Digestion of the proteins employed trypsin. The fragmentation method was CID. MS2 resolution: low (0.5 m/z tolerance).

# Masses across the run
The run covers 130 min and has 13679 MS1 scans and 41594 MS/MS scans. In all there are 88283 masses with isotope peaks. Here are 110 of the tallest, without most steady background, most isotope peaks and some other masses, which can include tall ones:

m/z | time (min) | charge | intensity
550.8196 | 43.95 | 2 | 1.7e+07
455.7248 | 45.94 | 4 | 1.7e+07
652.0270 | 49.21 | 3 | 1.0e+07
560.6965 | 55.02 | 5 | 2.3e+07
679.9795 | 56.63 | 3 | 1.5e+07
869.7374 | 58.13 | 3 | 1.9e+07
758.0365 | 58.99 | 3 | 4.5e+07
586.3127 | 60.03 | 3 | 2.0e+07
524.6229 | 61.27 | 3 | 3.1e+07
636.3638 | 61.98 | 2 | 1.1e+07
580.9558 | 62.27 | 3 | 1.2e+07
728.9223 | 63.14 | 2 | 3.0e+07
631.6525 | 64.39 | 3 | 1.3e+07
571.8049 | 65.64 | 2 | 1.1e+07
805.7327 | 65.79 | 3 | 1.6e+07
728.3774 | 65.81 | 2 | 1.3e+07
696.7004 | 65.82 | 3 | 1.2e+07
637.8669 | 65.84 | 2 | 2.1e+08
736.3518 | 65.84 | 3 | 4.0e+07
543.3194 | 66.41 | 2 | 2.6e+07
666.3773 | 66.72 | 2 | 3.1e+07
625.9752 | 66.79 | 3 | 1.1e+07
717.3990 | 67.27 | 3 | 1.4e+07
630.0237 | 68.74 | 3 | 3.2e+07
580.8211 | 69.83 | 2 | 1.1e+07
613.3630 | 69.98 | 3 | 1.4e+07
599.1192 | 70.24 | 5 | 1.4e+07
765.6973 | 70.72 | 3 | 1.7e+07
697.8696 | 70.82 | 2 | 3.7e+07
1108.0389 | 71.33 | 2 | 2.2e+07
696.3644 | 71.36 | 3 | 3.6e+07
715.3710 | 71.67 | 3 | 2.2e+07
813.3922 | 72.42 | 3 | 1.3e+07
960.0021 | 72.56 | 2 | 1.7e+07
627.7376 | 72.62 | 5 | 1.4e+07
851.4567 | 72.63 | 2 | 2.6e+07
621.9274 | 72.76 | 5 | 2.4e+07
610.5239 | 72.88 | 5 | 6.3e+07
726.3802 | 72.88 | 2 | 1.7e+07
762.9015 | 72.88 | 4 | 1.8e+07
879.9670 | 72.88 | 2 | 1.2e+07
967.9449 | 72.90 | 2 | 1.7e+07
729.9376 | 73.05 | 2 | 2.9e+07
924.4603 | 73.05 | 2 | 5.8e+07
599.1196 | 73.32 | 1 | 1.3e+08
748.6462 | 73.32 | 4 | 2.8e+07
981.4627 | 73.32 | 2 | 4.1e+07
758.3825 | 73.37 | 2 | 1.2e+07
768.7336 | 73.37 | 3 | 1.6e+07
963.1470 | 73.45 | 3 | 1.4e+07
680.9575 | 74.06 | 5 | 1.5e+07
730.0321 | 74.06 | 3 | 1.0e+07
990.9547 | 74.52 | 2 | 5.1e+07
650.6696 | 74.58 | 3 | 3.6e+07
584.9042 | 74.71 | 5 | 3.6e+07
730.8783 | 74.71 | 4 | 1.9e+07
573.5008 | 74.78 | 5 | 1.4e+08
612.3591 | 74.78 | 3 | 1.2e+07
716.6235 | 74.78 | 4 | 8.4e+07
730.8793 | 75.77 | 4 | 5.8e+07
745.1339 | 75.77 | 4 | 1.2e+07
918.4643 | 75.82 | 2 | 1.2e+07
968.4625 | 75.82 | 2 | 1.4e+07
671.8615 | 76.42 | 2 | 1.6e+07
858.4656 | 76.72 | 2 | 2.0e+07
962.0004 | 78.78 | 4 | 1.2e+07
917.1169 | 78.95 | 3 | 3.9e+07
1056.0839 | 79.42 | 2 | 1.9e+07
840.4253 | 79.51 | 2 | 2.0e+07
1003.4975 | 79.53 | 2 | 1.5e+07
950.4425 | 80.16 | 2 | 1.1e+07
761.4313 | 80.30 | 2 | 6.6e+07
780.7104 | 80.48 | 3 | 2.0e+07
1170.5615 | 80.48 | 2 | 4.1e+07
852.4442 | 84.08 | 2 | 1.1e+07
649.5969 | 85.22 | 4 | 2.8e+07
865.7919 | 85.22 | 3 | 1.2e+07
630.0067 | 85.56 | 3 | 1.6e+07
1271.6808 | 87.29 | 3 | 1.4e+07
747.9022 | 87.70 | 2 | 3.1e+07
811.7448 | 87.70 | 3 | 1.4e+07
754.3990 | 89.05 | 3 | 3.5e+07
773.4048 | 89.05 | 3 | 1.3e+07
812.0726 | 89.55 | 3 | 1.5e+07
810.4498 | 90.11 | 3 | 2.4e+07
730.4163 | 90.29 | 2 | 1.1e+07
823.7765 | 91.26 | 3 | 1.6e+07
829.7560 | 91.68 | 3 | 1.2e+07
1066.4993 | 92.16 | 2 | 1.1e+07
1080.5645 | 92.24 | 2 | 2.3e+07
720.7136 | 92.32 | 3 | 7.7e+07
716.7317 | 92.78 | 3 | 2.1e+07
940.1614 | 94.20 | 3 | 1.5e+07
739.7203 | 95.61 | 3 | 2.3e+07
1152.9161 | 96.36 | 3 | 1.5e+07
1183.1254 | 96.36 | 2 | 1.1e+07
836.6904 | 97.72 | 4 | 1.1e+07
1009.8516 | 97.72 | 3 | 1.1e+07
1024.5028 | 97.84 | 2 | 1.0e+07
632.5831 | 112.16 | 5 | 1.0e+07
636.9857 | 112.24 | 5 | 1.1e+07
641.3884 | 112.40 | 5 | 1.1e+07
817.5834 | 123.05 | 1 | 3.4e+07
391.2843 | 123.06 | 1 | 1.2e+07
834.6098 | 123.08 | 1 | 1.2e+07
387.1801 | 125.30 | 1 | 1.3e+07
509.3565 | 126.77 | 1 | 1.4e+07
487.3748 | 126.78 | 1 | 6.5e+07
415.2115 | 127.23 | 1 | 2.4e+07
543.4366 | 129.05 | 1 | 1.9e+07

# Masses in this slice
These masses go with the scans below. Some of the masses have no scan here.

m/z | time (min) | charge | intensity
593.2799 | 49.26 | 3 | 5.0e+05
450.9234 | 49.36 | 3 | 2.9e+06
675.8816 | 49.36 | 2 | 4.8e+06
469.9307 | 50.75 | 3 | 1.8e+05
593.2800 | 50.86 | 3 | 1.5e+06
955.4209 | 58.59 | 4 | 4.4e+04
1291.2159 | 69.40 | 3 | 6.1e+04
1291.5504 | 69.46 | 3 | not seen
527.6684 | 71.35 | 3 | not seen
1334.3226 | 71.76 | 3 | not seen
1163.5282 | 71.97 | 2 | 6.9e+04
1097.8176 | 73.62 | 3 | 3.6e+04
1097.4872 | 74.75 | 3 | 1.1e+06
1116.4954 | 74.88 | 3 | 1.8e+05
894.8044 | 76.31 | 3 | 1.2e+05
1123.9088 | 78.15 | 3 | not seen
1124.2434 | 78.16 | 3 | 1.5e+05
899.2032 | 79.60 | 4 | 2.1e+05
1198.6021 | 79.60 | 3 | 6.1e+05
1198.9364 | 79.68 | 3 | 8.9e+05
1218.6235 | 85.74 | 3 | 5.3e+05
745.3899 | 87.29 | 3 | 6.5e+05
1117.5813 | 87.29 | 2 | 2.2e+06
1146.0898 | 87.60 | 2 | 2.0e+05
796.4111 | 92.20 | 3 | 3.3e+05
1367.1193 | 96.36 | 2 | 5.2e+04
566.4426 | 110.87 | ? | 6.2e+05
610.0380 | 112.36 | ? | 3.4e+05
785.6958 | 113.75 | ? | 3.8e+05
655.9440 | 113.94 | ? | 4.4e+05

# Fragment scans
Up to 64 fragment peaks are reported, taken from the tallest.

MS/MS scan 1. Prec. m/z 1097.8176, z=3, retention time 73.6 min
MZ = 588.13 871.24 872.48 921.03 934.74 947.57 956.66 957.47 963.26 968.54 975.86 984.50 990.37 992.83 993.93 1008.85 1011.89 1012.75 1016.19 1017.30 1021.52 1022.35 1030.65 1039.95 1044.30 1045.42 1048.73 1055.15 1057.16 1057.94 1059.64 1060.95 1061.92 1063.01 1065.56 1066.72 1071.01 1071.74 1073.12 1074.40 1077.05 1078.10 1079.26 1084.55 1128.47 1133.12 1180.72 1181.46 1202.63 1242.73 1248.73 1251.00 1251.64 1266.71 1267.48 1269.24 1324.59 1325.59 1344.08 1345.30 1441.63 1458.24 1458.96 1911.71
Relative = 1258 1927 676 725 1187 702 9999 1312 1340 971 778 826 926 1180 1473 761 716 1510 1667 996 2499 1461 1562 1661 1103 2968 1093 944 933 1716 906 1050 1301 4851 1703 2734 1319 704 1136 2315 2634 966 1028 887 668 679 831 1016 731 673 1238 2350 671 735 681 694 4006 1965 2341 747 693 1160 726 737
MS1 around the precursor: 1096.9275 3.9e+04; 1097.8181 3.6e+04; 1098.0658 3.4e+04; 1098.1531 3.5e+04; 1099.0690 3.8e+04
Interpretation: ASAFNNWC[+57.0215]ENAEEDLSEPVHC[+57.0215]VSLN[+0.9840]EIR, unlikely; or ASAFNNWC[+57.0215]EN[+0.9840]AEEDLSEPVHC[+57.0215]VSLNEIR, unlikely
Peaks accounted for, taking the likeliest candidate: {"y11+": 1324.59, "y26+++": 1045.42, "y25+++": 1021.52, "y21++": 1251.00, "y22++": 1344.08, "y27+++": 1074.40, "y11+ M+1": 1325.59, "y23+++": 934.74, "y24++": 1458.24, "b17++": 984.50, "y9+": 1128.47}

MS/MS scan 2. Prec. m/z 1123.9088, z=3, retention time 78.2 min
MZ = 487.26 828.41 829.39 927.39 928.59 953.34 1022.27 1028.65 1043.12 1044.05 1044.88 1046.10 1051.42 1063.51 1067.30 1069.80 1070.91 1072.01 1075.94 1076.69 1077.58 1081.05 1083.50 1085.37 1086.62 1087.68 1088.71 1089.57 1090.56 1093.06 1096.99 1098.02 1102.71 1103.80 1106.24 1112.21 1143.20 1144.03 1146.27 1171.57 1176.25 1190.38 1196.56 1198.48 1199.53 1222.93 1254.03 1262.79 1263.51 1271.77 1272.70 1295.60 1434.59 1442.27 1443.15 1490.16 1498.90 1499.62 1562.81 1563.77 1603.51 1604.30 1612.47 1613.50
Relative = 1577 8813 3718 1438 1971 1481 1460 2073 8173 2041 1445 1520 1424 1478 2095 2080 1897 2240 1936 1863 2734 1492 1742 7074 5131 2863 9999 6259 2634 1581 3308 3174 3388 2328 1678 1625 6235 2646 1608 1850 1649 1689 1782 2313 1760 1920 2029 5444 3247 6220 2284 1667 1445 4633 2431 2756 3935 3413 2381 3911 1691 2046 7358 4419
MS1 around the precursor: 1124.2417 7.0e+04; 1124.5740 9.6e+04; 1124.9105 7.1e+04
Interpretation: FFVDGQWTHDPSEPIVTSQLGTVNNIIQVK, probable
Peaks accounted for: {"y7+": 828.41, "b29++": 1612.47, "y10+": 1085.37, "b20++": 1143.20, "b23++": 1271.77, "b19++": 1086.62, "b26++": 1442.27, "b27++": 1498.90, "y7+ M+1": 829.39, "b28++": 1562.81, "y11+": 1198.48, "y9+": 1028.65, "b16++": 928.59, "b21++": 1171.57, "y11+ M+1": 1199.53, "y4+": 487.26, "b18++": 1022.27, "y8+": 927.39}

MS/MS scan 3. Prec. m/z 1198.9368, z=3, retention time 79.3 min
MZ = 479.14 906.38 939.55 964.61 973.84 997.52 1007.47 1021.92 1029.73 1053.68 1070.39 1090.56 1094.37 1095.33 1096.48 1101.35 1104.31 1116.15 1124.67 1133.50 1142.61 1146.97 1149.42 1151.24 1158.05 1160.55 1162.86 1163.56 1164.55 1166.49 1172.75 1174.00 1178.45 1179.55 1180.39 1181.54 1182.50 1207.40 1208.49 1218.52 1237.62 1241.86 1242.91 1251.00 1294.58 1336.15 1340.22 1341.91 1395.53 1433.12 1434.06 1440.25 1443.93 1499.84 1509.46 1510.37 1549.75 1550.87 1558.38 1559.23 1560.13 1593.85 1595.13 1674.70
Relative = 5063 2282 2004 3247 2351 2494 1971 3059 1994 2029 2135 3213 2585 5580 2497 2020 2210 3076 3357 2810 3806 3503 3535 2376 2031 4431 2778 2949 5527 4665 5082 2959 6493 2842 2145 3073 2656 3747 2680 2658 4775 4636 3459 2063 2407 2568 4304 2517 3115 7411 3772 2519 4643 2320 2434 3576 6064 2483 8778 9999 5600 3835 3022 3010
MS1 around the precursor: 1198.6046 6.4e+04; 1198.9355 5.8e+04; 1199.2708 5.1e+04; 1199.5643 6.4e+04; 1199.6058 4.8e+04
Interpretation: SVAQRTEDSGLQTQVIAAATQC[+57.0215]ALSTSQLVAC[+57.0215]TK via the M+1 peak, possible
Peaks accounted for: {"b30++": 1558.38, "y4+": 479.14, "b31++": 1593.85, "y11+": 1207.40, "y11+ M+1": 1208.49, "y10+": 1094.37, "b26-NH3++ or b26-H2O++": 1336.15, "y19++": 997.52, "b25++": 1294.58, "b29-H2O++": 1499.84, "y8+": 906.38, "b24++": 1251.00, "y9+": 1007.47}

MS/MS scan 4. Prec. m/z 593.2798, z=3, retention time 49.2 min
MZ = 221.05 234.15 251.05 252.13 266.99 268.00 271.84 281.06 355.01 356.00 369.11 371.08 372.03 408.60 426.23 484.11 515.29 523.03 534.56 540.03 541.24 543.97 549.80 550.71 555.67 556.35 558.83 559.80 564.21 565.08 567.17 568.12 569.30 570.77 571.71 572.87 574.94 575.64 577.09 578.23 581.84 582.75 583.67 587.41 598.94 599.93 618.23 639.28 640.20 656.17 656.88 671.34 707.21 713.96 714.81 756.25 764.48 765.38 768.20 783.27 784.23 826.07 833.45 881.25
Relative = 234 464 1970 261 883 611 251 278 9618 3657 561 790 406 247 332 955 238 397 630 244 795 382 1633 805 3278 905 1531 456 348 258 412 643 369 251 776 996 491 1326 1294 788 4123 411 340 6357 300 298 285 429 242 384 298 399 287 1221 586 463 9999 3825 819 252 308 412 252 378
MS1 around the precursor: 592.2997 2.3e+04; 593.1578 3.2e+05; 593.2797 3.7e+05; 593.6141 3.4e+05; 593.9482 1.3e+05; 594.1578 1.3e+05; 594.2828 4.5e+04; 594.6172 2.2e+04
Interpretation: LHTDDE[+57.0215]LNWLDHGR, unlikely; or LHTDD[+57.0215]ELNWLDHGR, unlikely; or LHTD[+57.0215]DELNWLDHGR, unlikely; or LHTDDELNWLDH[+57.0215]GR, unlikely
Peaks accounted for, taking the likeliest candidate: {"y12++": 764.48, "prec-H2O+++": 587.41, "y13+++": 555.67, "b2+": 251.05, "y11++": 713.96, "y4+": 484.11, "b6+": 768.20, "y3+": 369.11, "b7+": 881.25, "y6+": 783.27}

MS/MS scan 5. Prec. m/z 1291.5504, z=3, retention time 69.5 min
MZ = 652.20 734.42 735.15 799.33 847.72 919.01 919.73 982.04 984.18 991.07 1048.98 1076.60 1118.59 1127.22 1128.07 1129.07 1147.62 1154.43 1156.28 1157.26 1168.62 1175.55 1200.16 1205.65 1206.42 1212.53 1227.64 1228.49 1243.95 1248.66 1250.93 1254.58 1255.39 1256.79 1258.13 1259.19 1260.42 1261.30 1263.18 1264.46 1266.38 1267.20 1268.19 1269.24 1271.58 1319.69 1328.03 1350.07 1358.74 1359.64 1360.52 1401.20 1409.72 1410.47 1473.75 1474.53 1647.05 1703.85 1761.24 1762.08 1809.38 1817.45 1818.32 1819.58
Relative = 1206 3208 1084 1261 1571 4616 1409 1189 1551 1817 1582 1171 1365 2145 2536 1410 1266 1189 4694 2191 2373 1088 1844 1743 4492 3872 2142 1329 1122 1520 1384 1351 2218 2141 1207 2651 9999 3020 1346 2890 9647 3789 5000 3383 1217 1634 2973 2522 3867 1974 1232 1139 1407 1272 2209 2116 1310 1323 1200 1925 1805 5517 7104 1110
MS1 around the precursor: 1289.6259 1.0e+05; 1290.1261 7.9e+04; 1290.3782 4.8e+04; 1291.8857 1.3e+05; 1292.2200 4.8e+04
Interpretation: GFGSFRFPSGNQGGAGPSQGSGGGTGGSVYTEDNDDDLYG via the M+1 peak, probable
Peaks accounted for: {"b38++": 1817.45, "b29-H2O++": 1268.19, "y10+": 1156.28, "b19++": 919.01, "b30++": 1358.74, "b15++": 734.42, "b32++": 1473.75, "y10+ M+1": 1157.26, "b25++": 1127.22, "b28++": 1227.64, "b21++": 991.07, "y11+": 1319.69, "a12+": 1254.58, "b7+": 799.33, "b6+": 652.20, "b21-H2O++": 982.04, "b11+": 1154.43, "b24++": 1076.60}

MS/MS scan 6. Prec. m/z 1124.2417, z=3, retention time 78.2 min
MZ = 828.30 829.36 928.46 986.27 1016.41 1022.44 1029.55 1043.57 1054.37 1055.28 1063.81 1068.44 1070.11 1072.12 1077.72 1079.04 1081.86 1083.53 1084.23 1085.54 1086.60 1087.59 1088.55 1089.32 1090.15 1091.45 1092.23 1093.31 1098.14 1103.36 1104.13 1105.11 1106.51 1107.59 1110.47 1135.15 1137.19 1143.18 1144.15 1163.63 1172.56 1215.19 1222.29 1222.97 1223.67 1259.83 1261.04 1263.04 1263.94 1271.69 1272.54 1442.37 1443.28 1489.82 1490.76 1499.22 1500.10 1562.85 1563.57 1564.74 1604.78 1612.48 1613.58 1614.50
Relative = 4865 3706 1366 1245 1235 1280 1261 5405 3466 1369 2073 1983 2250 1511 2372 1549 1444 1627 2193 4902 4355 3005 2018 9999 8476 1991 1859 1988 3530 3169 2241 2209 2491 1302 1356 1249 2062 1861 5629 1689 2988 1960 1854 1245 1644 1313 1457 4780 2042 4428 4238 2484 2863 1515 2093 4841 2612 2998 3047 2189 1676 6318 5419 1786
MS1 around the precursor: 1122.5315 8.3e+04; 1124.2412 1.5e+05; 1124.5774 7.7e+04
Interpretation: FFVDGQWTHDPSEPIVTSQLGTVNNIIQVK via the M+1 peak, likely
Peaks accounted for: {"b29++": 1612.48, "y10+": 1085.54, "y7+": 828.30, "b27++": 1499.22, "b23++": 1271.69, "b28++": 1562.85, "b26++": 1442.37, "b20++": 1143.18, "b22++": 1222.29, "b27-H2O++": 1489.82, "b16++": 928.46, "b18++": 1022.44}

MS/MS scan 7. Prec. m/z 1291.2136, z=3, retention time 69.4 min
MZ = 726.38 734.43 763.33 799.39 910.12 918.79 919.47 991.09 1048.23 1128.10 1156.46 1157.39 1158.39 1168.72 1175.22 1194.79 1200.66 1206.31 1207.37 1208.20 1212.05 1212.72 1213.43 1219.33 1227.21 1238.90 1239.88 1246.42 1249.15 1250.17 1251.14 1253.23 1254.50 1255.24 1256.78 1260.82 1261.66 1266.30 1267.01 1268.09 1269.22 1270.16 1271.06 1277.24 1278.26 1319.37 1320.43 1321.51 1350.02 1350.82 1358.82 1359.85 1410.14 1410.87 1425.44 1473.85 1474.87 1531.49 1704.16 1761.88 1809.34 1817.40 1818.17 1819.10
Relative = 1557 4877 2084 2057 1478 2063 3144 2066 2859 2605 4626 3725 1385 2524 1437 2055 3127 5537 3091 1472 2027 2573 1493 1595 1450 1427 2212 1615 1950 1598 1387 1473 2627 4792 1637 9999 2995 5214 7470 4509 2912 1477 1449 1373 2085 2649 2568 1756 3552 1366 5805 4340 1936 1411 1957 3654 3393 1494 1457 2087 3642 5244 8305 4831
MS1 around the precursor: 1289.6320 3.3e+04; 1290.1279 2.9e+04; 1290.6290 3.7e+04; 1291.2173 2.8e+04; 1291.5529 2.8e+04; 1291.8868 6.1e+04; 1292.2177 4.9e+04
Interpretation: GFGSFRFPSGNQGGAGPSQGSGGGTGGSVYTEDNDDDLYG, probable
Peaks accounted for: {"b30++": 1358.82, "b38++": 1817.40, "b15++": 734.43, "y10+": 1156.46, "y10+ M+1": 1157.39, "b32++": 1473.85, "b23++": 1048.23, "y11+": 1319.37, "y11+ M+1": 1320.43, "b21++": 991.09, "b7+": 799.39, "b33++": 1531.49, "b27-H2O++": 1175.22, "b29++": 1277.24}

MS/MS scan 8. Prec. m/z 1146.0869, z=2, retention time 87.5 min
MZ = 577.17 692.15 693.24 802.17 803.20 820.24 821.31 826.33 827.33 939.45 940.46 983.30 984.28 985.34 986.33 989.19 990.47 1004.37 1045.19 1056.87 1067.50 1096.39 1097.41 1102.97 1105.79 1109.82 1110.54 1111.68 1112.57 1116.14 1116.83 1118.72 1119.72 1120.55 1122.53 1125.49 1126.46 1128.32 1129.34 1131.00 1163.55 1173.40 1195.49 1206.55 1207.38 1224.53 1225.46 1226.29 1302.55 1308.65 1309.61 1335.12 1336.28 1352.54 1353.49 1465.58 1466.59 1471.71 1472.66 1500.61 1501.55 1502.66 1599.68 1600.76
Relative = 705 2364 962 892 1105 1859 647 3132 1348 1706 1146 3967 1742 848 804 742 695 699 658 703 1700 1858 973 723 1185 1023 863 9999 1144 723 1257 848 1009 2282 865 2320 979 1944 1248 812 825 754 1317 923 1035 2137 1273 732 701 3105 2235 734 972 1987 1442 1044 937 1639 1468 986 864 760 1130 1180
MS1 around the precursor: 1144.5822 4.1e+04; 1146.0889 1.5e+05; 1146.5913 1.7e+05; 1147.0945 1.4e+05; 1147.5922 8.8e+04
Interpretation: [+57.0215]-LLVDSQLLQQLYQDSDDLK, likely
Peaks accounted for: {"y8+": 983.30, "b7+": 826.33, "b11+": 1308.65, "y6+": 692.15, "b11+ M+1": 1309.61, "y10+": 1224.53, "y11+": 1352.54, "y7+": 820.24, "y9+": 1096.39, "y8+ M+1": 984.28, "b8+": 939.45, "b9+": 1067.50, "b12+": 1471.71, "b12+ M+1": 1472.66, "y11+ M+1": 1353.49, "b7+ M+1": 827.33, "b10+": 1195.49, "y10+ M+1": 1225.46, "b13+ M+1": 1600.76, "b8+ M+1": 940.46, "b13+": 1599.68, "y7-NH3+": 803.20, "y12+": 1465.58, "y9+ M+1": 1097.41, "y6+ M+1": 693.24, "y12+ M+1": 1466.59, "y5+": 577.17, "y17++": 1004.37, "y7+ M+1": 821.31}

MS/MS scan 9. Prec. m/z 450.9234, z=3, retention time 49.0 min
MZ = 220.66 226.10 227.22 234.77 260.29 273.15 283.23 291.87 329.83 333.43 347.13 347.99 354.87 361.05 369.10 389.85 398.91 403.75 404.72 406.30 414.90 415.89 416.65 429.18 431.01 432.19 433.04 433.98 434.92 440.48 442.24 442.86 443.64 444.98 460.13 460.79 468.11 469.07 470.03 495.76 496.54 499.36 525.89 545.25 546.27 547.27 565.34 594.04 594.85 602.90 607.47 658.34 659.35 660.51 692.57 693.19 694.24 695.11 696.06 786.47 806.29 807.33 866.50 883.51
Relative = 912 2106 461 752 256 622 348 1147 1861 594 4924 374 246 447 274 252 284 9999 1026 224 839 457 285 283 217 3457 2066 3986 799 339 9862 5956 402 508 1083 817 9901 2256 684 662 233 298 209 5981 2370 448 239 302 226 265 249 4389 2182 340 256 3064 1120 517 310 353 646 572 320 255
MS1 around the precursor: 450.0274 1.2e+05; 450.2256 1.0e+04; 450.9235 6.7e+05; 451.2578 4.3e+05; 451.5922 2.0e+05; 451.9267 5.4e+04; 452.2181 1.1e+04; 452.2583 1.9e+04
Interpretation: HC[+57.0215]AVPQLIATLK, confident
Peaks accounted for: {"b7++": 403.75, "b4+": 468.11, "y8++": 442.24, "y5+": 545.25, "b6++": 347.13, "y6+": 658.34, "y4+": 432.19, "b6+": 693.19, "b4+ M+1": 469.07, "y6+ M+1": 659.35, "y6++": 329.83, "b6+ M+1": 694.24, "b8++": 460.13, "b9++": 495.76, "b7+": 806.29, "y7+": 786.47, "b3+": 369.10, "b11++": 602.90, "y8+": 883.51}

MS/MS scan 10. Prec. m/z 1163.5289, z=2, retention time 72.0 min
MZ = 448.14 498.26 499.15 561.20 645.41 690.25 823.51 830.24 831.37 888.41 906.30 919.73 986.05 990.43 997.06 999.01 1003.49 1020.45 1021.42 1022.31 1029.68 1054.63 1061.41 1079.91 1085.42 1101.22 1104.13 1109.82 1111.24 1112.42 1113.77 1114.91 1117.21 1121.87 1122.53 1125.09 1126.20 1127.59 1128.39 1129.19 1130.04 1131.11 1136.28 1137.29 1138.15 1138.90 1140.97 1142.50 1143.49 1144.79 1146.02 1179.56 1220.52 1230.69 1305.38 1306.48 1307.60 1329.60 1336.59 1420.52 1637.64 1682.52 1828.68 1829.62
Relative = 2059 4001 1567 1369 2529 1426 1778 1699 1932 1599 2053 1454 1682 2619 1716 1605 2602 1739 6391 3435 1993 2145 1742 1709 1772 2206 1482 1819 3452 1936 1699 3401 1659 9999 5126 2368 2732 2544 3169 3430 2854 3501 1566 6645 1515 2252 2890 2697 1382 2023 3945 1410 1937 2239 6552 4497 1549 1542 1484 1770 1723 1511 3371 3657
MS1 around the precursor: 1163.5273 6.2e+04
Interpretation: [+57.0215]-VQYLEDTDPFAC[+57.0215]ANFPEPR, likely
Peaks accounted for: {"b8+": 1021.42, "y4+": 498.26, "b15+ M+1": 1829.62, "b8+ M+1": 1022.31, "b15+": 1828.68, "y8+": 990.43, "b8-H2O+": 1003.49, "y5+": 645.41, "b3+": 448.14, "b7+": 906.30, "y18++": 1085.42, "y12+": 1420.52, "y9+": 1061.41, "b7-H2O+": 888.41, "y4+ M+1": 499.15, "b11+": 1336.59, "b5+": 690.25, "b4+": 561.20}

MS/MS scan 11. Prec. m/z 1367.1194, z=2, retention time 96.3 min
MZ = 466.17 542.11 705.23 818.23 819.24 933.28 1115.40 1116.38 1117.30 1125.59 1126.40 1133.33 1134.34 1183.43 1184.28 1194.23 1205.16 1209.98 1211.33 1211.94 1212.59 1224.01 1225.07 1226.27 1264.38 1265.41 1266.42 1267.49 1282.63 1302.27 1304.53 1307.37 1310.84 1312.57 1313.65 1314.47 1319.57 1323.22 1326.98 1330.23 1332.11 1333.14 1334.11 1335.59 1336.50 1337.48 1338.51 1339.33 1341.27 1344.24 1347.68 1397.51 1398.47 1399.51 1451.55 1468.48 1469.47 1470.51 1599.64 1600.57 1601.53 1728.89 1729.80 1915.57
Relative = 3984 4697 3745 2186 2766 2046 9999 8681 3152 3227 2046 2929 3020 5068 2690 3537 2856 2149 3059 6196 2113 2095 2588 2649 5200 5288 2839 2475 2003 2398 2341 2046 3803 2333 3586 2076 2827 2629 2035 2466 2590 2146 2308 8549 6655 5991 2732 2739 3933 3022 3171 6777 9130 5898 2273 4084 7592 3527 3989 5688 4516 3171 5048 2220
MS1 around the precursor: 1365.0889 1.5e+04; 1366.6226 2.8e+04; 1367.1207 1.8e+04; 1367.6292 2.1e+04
Interpretation: AGWNAYIDNLM[+15.9949]ADGTC[+57.0215]QDAAIVGYK, possible; or AGW[+15.9949]NAYIDNLMADGTC[+57.0215]QDAAIVGYK, unlikely
Peaks accounted for, taking the likeliest candidate: {"y13+": 1397.51, "b11+": 1265.41, "y14+": 1468.48, "y4+": 466.17, "y16+": 1728.89, "b11+ M+1": 1266.42, "y8-NH3+": 819.24, "b13+": 1451.55, "y22++": 1209.98, "y12+": 1282.63}

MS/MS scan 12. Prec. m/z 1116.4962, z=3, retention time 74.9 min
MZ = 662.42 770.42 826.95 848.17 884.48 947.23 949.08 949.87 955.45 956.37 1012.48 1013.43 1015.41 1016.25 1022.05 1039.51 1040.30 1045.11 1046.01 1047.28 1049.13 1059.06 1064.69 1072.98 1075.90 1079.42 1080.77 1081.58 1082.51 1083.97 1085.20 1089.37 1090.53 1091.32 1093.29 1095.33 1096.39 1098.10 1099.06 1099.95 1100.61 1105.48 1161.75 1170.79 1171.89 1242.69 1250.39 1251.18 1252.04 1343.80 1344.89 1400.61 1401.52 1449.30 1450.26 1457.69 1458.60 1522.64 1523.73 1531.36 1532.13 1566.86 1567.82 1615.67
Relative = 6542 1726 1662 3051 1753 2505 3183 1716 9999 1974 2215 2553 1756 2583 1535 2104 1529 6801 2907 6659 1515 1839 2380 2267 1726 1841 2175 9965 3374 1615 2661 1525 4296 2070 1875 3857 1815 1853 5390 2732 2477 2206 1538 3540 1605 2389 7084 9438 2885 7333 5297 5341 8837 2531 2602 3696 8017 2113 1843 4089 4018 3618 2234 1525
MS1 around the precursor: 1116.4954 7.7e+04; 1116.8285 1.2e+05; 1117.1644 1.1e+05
Interpretation: [+57.0215]-ASAFNNWC[+57.0215]ENAEEDLSEPVHC[+57.0215]VSLNEIR, unlikely
Peaks accounted for: {"y22++": 1343.80, "y21++": 1250.39, "y11++ or b6+": 662.42, "y23++": 1400.61, "y25++": 1531.36, "y24++": 1457.69, "y26++": 1566.86, "y20++": 1170.79, "y16++": 949.08, "b7+ or b14++": 848.17, "y17++": 1013.43, "y15++": 884.48, "y13++": 770.42, "y14++": 826.95, "y18++": 1049.13}

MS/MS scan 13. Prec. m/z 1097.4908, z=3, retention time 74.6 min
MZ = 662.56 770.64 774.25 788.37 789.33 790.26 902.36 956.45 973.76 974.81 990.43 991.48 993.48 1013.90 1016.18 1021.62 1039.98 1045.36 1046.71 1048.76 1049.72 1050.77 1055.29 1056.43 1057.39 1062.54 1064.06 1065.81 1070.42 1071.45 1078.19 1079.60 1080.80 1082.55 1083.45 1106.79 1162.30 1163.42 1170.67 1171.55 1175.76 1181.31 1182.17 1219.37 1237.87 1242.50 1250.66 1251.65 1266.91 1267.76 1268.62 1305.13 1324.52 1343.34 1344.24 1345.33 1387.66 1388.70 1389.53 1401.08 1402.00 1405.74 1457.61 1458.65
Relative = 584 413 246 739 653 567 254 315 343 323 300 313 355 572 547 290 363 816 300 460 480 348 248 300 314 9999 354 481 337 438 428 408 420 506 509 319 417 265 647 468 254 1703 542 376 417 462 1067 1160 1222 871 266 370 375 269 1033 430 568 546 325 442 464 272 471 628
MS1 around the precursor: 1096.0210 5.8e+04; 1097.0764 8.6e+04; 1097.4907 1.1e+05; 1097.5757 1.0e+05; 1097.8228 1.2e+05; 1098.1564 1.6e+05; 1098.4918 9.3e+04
Interpretation: ASAFNNWC[+57.0215]ENAEEDLSEPVHC[+57.0215]VSLNEIR, probable
Peaks accounted for: {"b9-H2O+": 1062.54, "y21++": 1250.66, "y20++": 1170.67, "y8+": 990.43}

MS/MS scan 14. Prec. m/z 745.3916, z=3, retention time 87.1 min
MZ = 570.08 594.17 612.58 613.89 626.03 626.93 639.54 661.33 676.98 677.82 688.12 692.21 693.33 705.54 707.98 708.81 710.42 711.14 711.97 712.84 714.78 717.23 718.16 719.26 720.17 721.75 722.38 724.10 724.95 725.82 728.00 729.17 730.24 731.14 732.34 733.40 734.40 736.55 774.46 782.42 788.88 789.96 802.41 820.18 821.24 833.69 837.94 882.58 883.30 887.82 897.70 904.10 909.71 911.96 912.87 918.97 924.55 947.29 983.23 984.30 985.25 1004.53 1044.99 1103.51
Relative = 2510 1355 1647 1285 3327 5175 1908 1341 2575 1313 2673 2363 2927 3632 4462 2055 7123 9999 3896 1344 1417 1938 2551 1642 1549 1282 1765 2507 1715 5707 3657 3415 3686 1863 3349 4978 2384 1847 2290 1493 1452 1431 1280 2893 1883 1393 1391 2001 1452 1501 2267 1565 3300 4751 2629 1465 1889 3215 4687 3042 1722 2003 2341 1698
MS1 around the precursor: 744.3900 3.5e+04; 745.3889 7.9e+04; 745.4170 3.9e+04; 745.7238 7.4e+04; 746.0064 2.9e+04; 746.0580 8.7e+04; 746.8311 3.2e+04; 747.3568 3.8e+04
Interpretation: LLVDSQLLQQLYQDSDDLK, confident
Peaks accounted for: {"y12++": 733.40, "y8+": 983.23, "b12++": 707.98, "y8+ M+1": 984.30, "y11++": 676.98, "b10++": 570.08, "y6+": 692.21, "y15++": 897.70, "y17++": 1004.53, "b8+": 882.58}

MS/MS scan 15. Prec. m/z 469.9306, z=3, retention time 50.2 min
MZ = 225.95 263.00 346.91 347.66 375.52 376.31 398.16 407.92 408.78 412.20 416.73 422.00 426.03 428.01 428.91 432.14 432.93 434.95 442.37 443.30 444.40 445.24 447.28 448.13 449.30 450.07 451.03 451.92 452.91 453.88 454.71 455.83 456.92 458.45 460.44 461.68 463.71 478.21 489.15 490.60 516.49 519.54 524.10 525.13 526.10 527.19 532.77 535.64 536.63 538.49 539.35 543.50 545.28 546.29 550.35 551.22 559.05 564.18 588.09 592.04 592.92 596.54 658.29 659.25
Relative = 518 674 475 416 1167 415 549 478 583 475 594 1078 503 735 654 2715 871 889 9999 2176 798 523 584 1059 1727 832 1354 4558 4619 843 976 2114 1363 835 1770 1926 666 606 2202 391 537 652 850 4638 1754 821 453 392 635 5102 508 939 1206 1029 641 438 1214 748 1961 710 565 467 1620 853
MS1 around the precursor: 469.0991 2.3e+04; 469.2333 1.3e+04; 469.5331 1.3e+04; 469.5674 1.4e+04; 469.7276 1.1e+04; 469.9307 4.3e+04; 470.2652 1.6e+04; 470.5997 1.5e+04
Interpretation: [+57.0215]-HC[+57.0215]AVPQLIATLK, possible; or H[+57.0215]C[+57.0215]AVPQLIATLK, unlikely
Peaks accounted for, taking the likeliest candidate: {"y8++": 442.37, "b4+": 525.13, "y4+ or b7++": 432.14, "b4+ M+1": 526.10, "y6+": 658.29, "y5+": 545.28, "b6++": 375.52, "y6+ M+1": 659.25, "b9++": 524.10, "a3+": 398.16, "b3+": 426.03}

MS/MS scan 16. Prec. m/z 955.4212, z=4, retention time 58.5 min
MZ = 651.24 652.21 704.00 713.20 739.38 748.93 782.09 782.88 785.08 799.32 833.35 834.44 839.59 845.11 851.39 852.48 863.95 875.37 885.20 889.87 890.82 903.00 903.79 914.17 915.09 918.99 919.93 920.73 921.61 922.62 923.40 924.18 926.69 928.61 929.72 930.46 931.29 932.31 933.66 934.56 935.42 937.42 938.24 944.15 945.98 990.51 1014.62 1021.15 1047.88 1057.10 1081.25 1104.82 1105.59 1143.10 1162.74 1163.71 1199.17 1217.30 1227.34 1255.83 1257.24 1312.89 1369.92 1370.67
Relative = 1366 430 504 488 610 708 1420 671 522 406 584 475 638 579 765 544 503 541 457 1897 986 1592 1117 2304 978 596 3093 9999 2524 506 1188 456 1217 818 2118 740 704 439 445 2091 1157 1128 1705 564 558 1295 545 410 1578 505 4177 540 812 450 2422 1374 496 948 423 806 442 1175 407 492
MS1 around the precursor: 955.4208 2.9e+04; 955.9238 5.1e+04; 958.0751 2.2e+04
Interpretation: [+57.0215]-ASAGHAVSITQDDGGADDWETDPDFVNDVSEKEQR, unlikely; or ASAGH[+57.0215]AVSITQDDGGADDWETDPDFVNDVSEKEQR, unlikely
Peaks accounted for, taking the likeliest candidate: {"y19++": 1162.74, "b10-H2O+": 934.56, "y15++": 889.87, "y17++": 1047.88, "y13++": 782.09, "b7+": 651.24, "y8+": 990.51, "y23++": 1312.89, "b10-H2O+ M+1": 935.42, "b9+": 851.39, "y7+": 875.37, "b7+ M+1": 652.21, "b20++": 1021.15}

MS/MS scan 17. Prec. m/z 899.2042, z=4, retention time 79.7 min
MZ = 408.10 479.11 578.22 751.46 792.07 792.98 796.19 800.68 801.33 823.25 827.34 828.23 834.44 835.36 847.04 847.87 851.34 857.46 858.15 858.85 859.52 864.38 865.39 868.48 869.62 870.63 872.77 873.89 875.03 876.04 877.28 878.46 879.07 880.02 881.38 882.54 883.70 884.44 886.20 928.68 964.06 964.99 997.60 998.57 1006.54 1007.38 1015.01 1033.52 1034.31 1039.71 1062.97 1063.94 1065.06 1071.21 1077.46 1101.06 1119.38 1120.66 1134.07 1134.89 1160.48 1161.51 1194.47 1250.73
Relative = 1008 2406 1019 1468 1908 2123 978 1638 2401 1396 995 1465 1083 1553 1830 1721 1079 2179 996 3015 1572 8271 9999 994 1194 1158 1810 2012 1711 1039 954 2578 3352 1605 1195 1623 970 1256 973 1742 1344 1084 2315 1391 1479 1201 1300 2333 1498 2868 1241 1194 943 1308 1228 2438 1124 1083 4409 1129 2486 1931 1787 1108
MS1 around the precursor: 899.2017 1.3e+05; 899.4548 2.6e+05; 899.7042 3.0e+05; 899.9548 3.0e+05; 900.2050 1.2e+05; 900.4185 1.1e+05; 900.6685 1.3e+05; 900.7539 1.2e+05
Interpretation: SVAQRTEDSGLQTQVIAAATQC[+57.0215]ALSTSQLVAC[+57.0215]TK, probable
Peaks accounted for: {"y4+": 479.11, "y19++": 997.60, "b16++": 857.46, "b18++": 928.68, "b14++": 751.46, "b19++": 964.06, "b24++": 1250.73, "y5+": 578.22, "y3+": 408.10}

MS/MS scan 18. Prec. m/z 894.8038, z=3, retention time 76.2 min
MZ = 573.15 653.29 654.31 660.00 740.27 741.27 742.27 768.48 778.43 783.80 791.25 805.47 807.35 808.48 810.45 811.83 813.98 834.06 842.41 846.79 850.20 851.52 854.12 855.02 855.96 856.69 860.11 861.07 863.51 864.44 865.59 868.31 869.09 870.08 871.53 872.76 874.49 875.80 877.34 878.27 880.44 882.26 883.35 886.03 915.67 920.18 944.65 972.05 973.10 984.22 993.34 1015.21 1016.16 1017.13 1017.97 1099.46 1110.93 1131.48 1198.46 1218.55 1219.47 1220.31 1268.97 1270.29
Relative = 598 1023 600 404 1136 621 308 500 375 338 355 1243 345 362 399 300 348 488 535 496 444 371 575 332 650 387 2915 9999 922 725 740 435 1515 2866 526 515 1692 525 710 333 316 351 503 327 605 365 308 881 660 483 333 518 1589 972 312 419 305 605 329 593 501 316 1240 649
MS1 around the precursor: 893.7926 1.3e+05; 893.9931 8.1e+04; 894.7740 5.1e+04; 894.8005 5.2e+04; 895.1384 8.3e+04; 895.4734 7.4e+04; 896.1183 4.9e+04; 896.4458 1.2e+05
Interpretation: unidentified

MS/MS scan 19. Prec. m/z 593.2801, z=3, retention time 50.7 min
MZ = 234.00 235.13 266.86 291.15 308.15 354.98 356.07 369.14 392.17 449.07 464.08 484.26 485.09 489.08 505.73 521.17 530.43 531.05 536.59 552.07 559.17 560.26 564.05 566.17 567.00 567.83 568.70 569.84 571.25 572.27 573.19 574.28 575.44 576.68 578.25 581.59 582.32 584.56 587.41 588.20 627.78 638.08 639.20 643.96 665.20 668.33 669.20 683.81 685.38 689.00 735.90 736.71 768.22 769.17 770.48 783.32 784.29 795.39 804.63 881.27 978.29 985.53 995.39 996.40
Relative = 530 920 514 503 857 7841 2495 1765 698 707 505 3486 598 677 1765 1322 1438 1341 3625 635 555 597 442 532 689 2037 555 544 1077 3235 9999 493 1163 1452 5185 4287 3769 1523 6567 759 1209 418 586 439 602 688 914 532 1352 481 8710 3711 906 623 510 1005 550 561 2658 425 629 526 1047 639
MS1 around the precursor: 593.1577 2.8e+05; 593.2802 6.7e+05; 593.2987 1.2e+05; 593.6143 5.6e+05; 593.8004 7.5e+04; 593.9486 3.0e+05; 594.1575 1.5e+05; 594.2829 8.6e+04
Interpretation: [+57.0215]-LHTDDELNWLDHGR, likely; or LH[+57.0215]TDDELNWLDHGR, unlikely
Peaks accounted for, taking the likeliest candidate: {"y12++": 735.90, "prec-H2O+++": 587.41, "b9-H2O++": 582.32, "y13+++": 536.59, "y4+": 484.26, "y13++": 804.63, "y3+": 369.14, "y8++": 505.73, "y11++": 685.38, "y10++": 627.78, "b8+": 995.39, "y6+": 783.32, "b6+": 768.22, "b2+": 308.15, "b8+ M+1": 996.40, "y4+ M+1": 485.09, "b5+": 639.20, "y6+ M+1": 784.29, "b7+": 881.27}

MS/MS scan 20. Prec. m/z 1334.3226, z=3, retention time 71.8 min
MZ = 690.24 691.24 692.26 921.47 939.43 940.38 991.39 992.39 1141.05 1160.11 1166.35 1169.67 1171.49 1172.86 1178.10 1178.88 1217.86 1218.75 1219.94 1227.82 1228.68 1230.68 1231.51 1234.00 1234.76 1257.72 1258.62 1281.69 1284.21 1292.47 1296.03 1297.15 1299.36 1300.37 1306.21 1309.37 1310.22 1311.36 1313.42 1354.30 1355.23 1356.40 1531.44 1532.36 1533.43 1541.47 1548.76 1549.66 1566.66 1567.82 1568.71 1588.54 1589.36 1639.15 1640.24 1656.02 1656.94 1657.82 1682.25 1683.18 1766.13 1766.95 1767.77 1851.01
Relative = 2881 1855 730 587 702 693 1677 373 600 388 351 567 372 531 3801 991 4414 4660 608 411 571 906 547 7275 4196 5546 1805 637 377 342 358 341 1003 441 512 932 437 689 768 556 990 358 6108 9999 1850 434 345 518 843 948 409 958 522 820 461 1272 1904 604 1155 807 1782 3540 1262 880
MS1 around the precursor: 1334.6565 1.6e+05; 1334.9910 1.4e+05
Interpretation: TEAPAPASTIPQESWPGPTTPSPTSRPPWAVDPAFAER via the M+1 peak, likely
Peaks accounted for: {"y35+++": 1234.00, "y28++": 1531.44, "y36+++": 1257.72, "y23++": 1217.86, "y6+": 690.24, "y33++": 1766.13, "y18++": 991.39, "b32++": 1656.02, "y31++": 1682.25, "b15+ M+1": 1567.82, "b15+": 1566.66, "b10+": 939.43, "b10-H2O+": 921.47, "y25++": 1354.30, "b15-NH3+": 1549.66, "y22-H2O++": 1160.11}

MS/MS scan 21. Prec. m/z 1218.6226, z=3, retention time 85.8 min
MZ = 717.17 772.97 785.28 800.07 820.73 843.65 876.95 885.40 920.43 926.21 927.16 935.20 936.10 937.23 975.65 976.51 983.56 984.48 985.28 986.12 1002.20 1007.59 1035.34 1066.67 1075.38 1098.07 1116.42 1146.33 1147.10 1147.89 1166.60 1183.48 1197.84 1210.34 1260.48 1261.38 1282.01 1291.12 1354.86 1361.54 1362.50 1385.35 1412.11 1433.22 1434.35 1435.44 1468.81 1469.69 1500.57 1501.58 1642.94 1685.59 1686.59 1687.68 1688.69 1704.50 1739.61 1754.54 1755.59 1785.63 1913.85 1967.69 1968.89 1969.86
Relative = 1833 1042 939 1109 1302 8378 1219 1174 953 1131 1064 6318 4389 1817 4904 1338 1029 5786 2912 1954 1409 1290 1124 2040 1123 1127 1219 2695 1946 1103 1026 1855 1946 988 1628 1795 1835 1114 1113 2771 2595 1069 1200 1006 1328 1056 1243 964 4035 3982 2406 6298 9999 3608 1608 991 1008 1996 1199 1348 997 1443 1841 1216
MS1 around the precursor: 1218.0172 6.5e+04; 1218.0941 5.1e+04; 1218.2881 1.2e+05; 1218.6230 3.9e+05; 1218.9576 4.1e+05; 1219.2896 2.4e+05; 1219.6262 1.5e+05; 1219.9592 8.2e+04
Interpretation: WALSQSNPSALRETVVEVPQVTWEDIGGLEDVK via the M+1 peak, probable
Peaks accounted for: {"y15++": 843.65, "b17++": 935.20, "y15+": 1685.59, "b18++": 984.48, "b18-H2O++": 975.65, "y12+": 1361.54, "b21++": 1146.33, "y12+ M+1": 1362.50, "y7+": 717.17, "y11+": 1260.48, "b18+": 1967.69, "b15++": 820.73, "b26++": 1468.81, "b25++": 1412.11, "b24++": 1354.86, "y25++": 1385.35, "b16+": 1739.61, "y17+": 1913.85, "b31++": 1704.50}

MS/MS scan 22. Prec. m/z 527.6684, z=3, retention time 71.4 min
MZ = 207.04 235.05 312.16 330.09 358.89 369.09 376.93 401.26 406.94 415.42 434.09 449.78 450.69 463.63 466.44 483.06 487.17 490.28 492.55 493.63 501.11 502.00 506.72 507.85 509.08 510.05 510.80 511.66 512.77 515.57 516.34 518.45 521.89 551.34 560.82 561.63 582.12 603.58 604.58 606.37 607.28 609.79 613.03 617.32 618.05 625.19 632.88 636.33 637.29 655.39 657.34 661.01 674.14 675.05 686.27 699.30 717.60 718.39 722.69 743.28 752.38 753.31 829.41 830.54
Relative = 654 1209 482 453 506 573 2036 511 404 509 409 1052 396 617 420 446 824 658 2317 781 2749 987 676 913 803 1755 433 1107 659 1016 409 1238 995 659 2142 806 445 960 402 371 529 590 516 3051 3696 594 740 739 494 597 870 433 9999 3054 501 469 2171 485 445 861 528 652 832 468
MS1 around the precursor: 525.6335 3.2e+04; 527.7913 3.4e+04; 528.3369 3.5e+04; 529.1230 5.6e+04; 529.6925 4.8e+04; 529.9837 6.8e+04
Interpretation: FSIIVRLPPLIGQK, confident
Peaks accounted for: {"y12++": 674.14, "y11++": 617.32, "y13++": 717.60, "y10++": 560.82, "y7++": 376.93, "b2+": 235.05, "y9++": 511.66, "y12+++": 449.78, "prec-H2O+++": 521.89, "b7+": 829.41, "a2+": 207.04, "y6+": 655.39, "y7+": 752.38, "b7++": 415.42, "b7+ M+1": 830.54, "b3-H2O+": 330.09}

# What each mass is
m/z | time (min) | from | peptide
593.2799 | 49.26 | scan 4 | LHTDDE[+57.0215]LNWLDHGR (only a guess)
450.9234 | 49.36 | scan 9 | HC[+57.0215]AVPQLIATLK
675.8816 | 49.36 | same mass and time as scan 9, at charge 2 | HC[+57.0215]AVPQLIATLK
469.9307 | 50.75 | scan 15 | [+57.0215]-HC[+57.0215]AVPQLIATLK (only a guess)
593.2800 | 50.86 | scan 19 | [+57.0215]-LHTDDELNWLDHGR (site uncertain)
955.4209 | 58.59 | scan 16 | [+57.0215]-ASAGHAVSITQDDGGADDWETDPDFVNDVSEKEQR (only a guess)
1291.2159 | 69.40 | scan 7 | GFGSFRFPSGNQGGAGPSQGSGGGTGGSVYTEDNDDDLYG
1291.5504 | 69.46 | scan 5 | GFGSFRFPSGNQGGAGPSQGSGGGTGGSVYTEDNDDDLYG via the M+1 peak
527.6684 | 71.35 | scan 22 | FSIIVRLPPLIGQK
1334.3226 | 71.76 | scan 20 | TEAPAPASTIPQESWPGPTTPSPTSRPPWAVDPAFAER via the M+1 peak (uncertain)
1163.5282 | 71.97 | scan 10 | [+57.0215]-VQYLEDTDPFAC[+57.0215]ANFPEPR (uncertain)
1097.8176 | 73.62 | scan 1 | ASAFNNWC[+57.0215]ENAEEDLSEPVHC[+57.0215]VSLN[+0.9840]EIR (only a guess)
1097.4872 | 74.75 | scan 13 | ASAFNNWC[+57.0215]ENAEEDLSEPVHC[+57.0215]VSLNEIR
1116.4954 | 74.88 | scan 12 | [+57.0215]-ASAFNNWC[+57.0215]ENAEEDLSEPVHC[+57.0215]VSLNEIR (only a guess)
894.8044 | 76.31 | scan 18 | no label
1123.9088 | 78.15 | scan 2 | FFVDGQWTHDPSEPIVTSQLGTVNNIIQVK
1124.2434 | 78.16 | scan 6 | FFVDGQWTHDPSEPIVTSQLGTVNNIIQVK via the M+1 peak (uncertain)
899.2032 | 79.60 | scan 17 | SVAQRTEDSGLQTQVIAAATQC[+57.0215]ALSTSQLVAC[+57.0215]TK
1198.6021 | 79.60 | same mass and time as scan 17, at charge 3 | SVAQRTEDSGLQTQVIAAATQC[+57.0215]ALSTSQLVAC[+57.0215]TK
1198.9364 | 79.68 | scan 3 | SVAQRTEDSGLQTQVIAAATQC[+57.0215]ALSTSQLVAC[+57.0215]TK via the M+1 peak (uncertain)
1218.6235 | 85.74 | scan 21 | WALSQSNPSALRETVVEVPQVTWEDIGGLEDVK via the M+1 peak
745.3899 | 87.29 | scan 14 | LLVDSQLLQQLYQDSDDLK
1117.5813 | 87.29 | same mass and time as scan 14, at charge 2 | LLVDSQLLQQLYQDSDDLK
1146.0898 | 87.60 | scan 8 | [+57.0215]-LLVDSQLLQQLYQDSDDLK (uncertain)
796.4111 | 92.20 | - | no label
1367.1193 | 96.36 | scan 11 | AGWNAYIDNLM[+15.9949]ADGTC[+57.0215]QDAAIVGYK (site uncertain)
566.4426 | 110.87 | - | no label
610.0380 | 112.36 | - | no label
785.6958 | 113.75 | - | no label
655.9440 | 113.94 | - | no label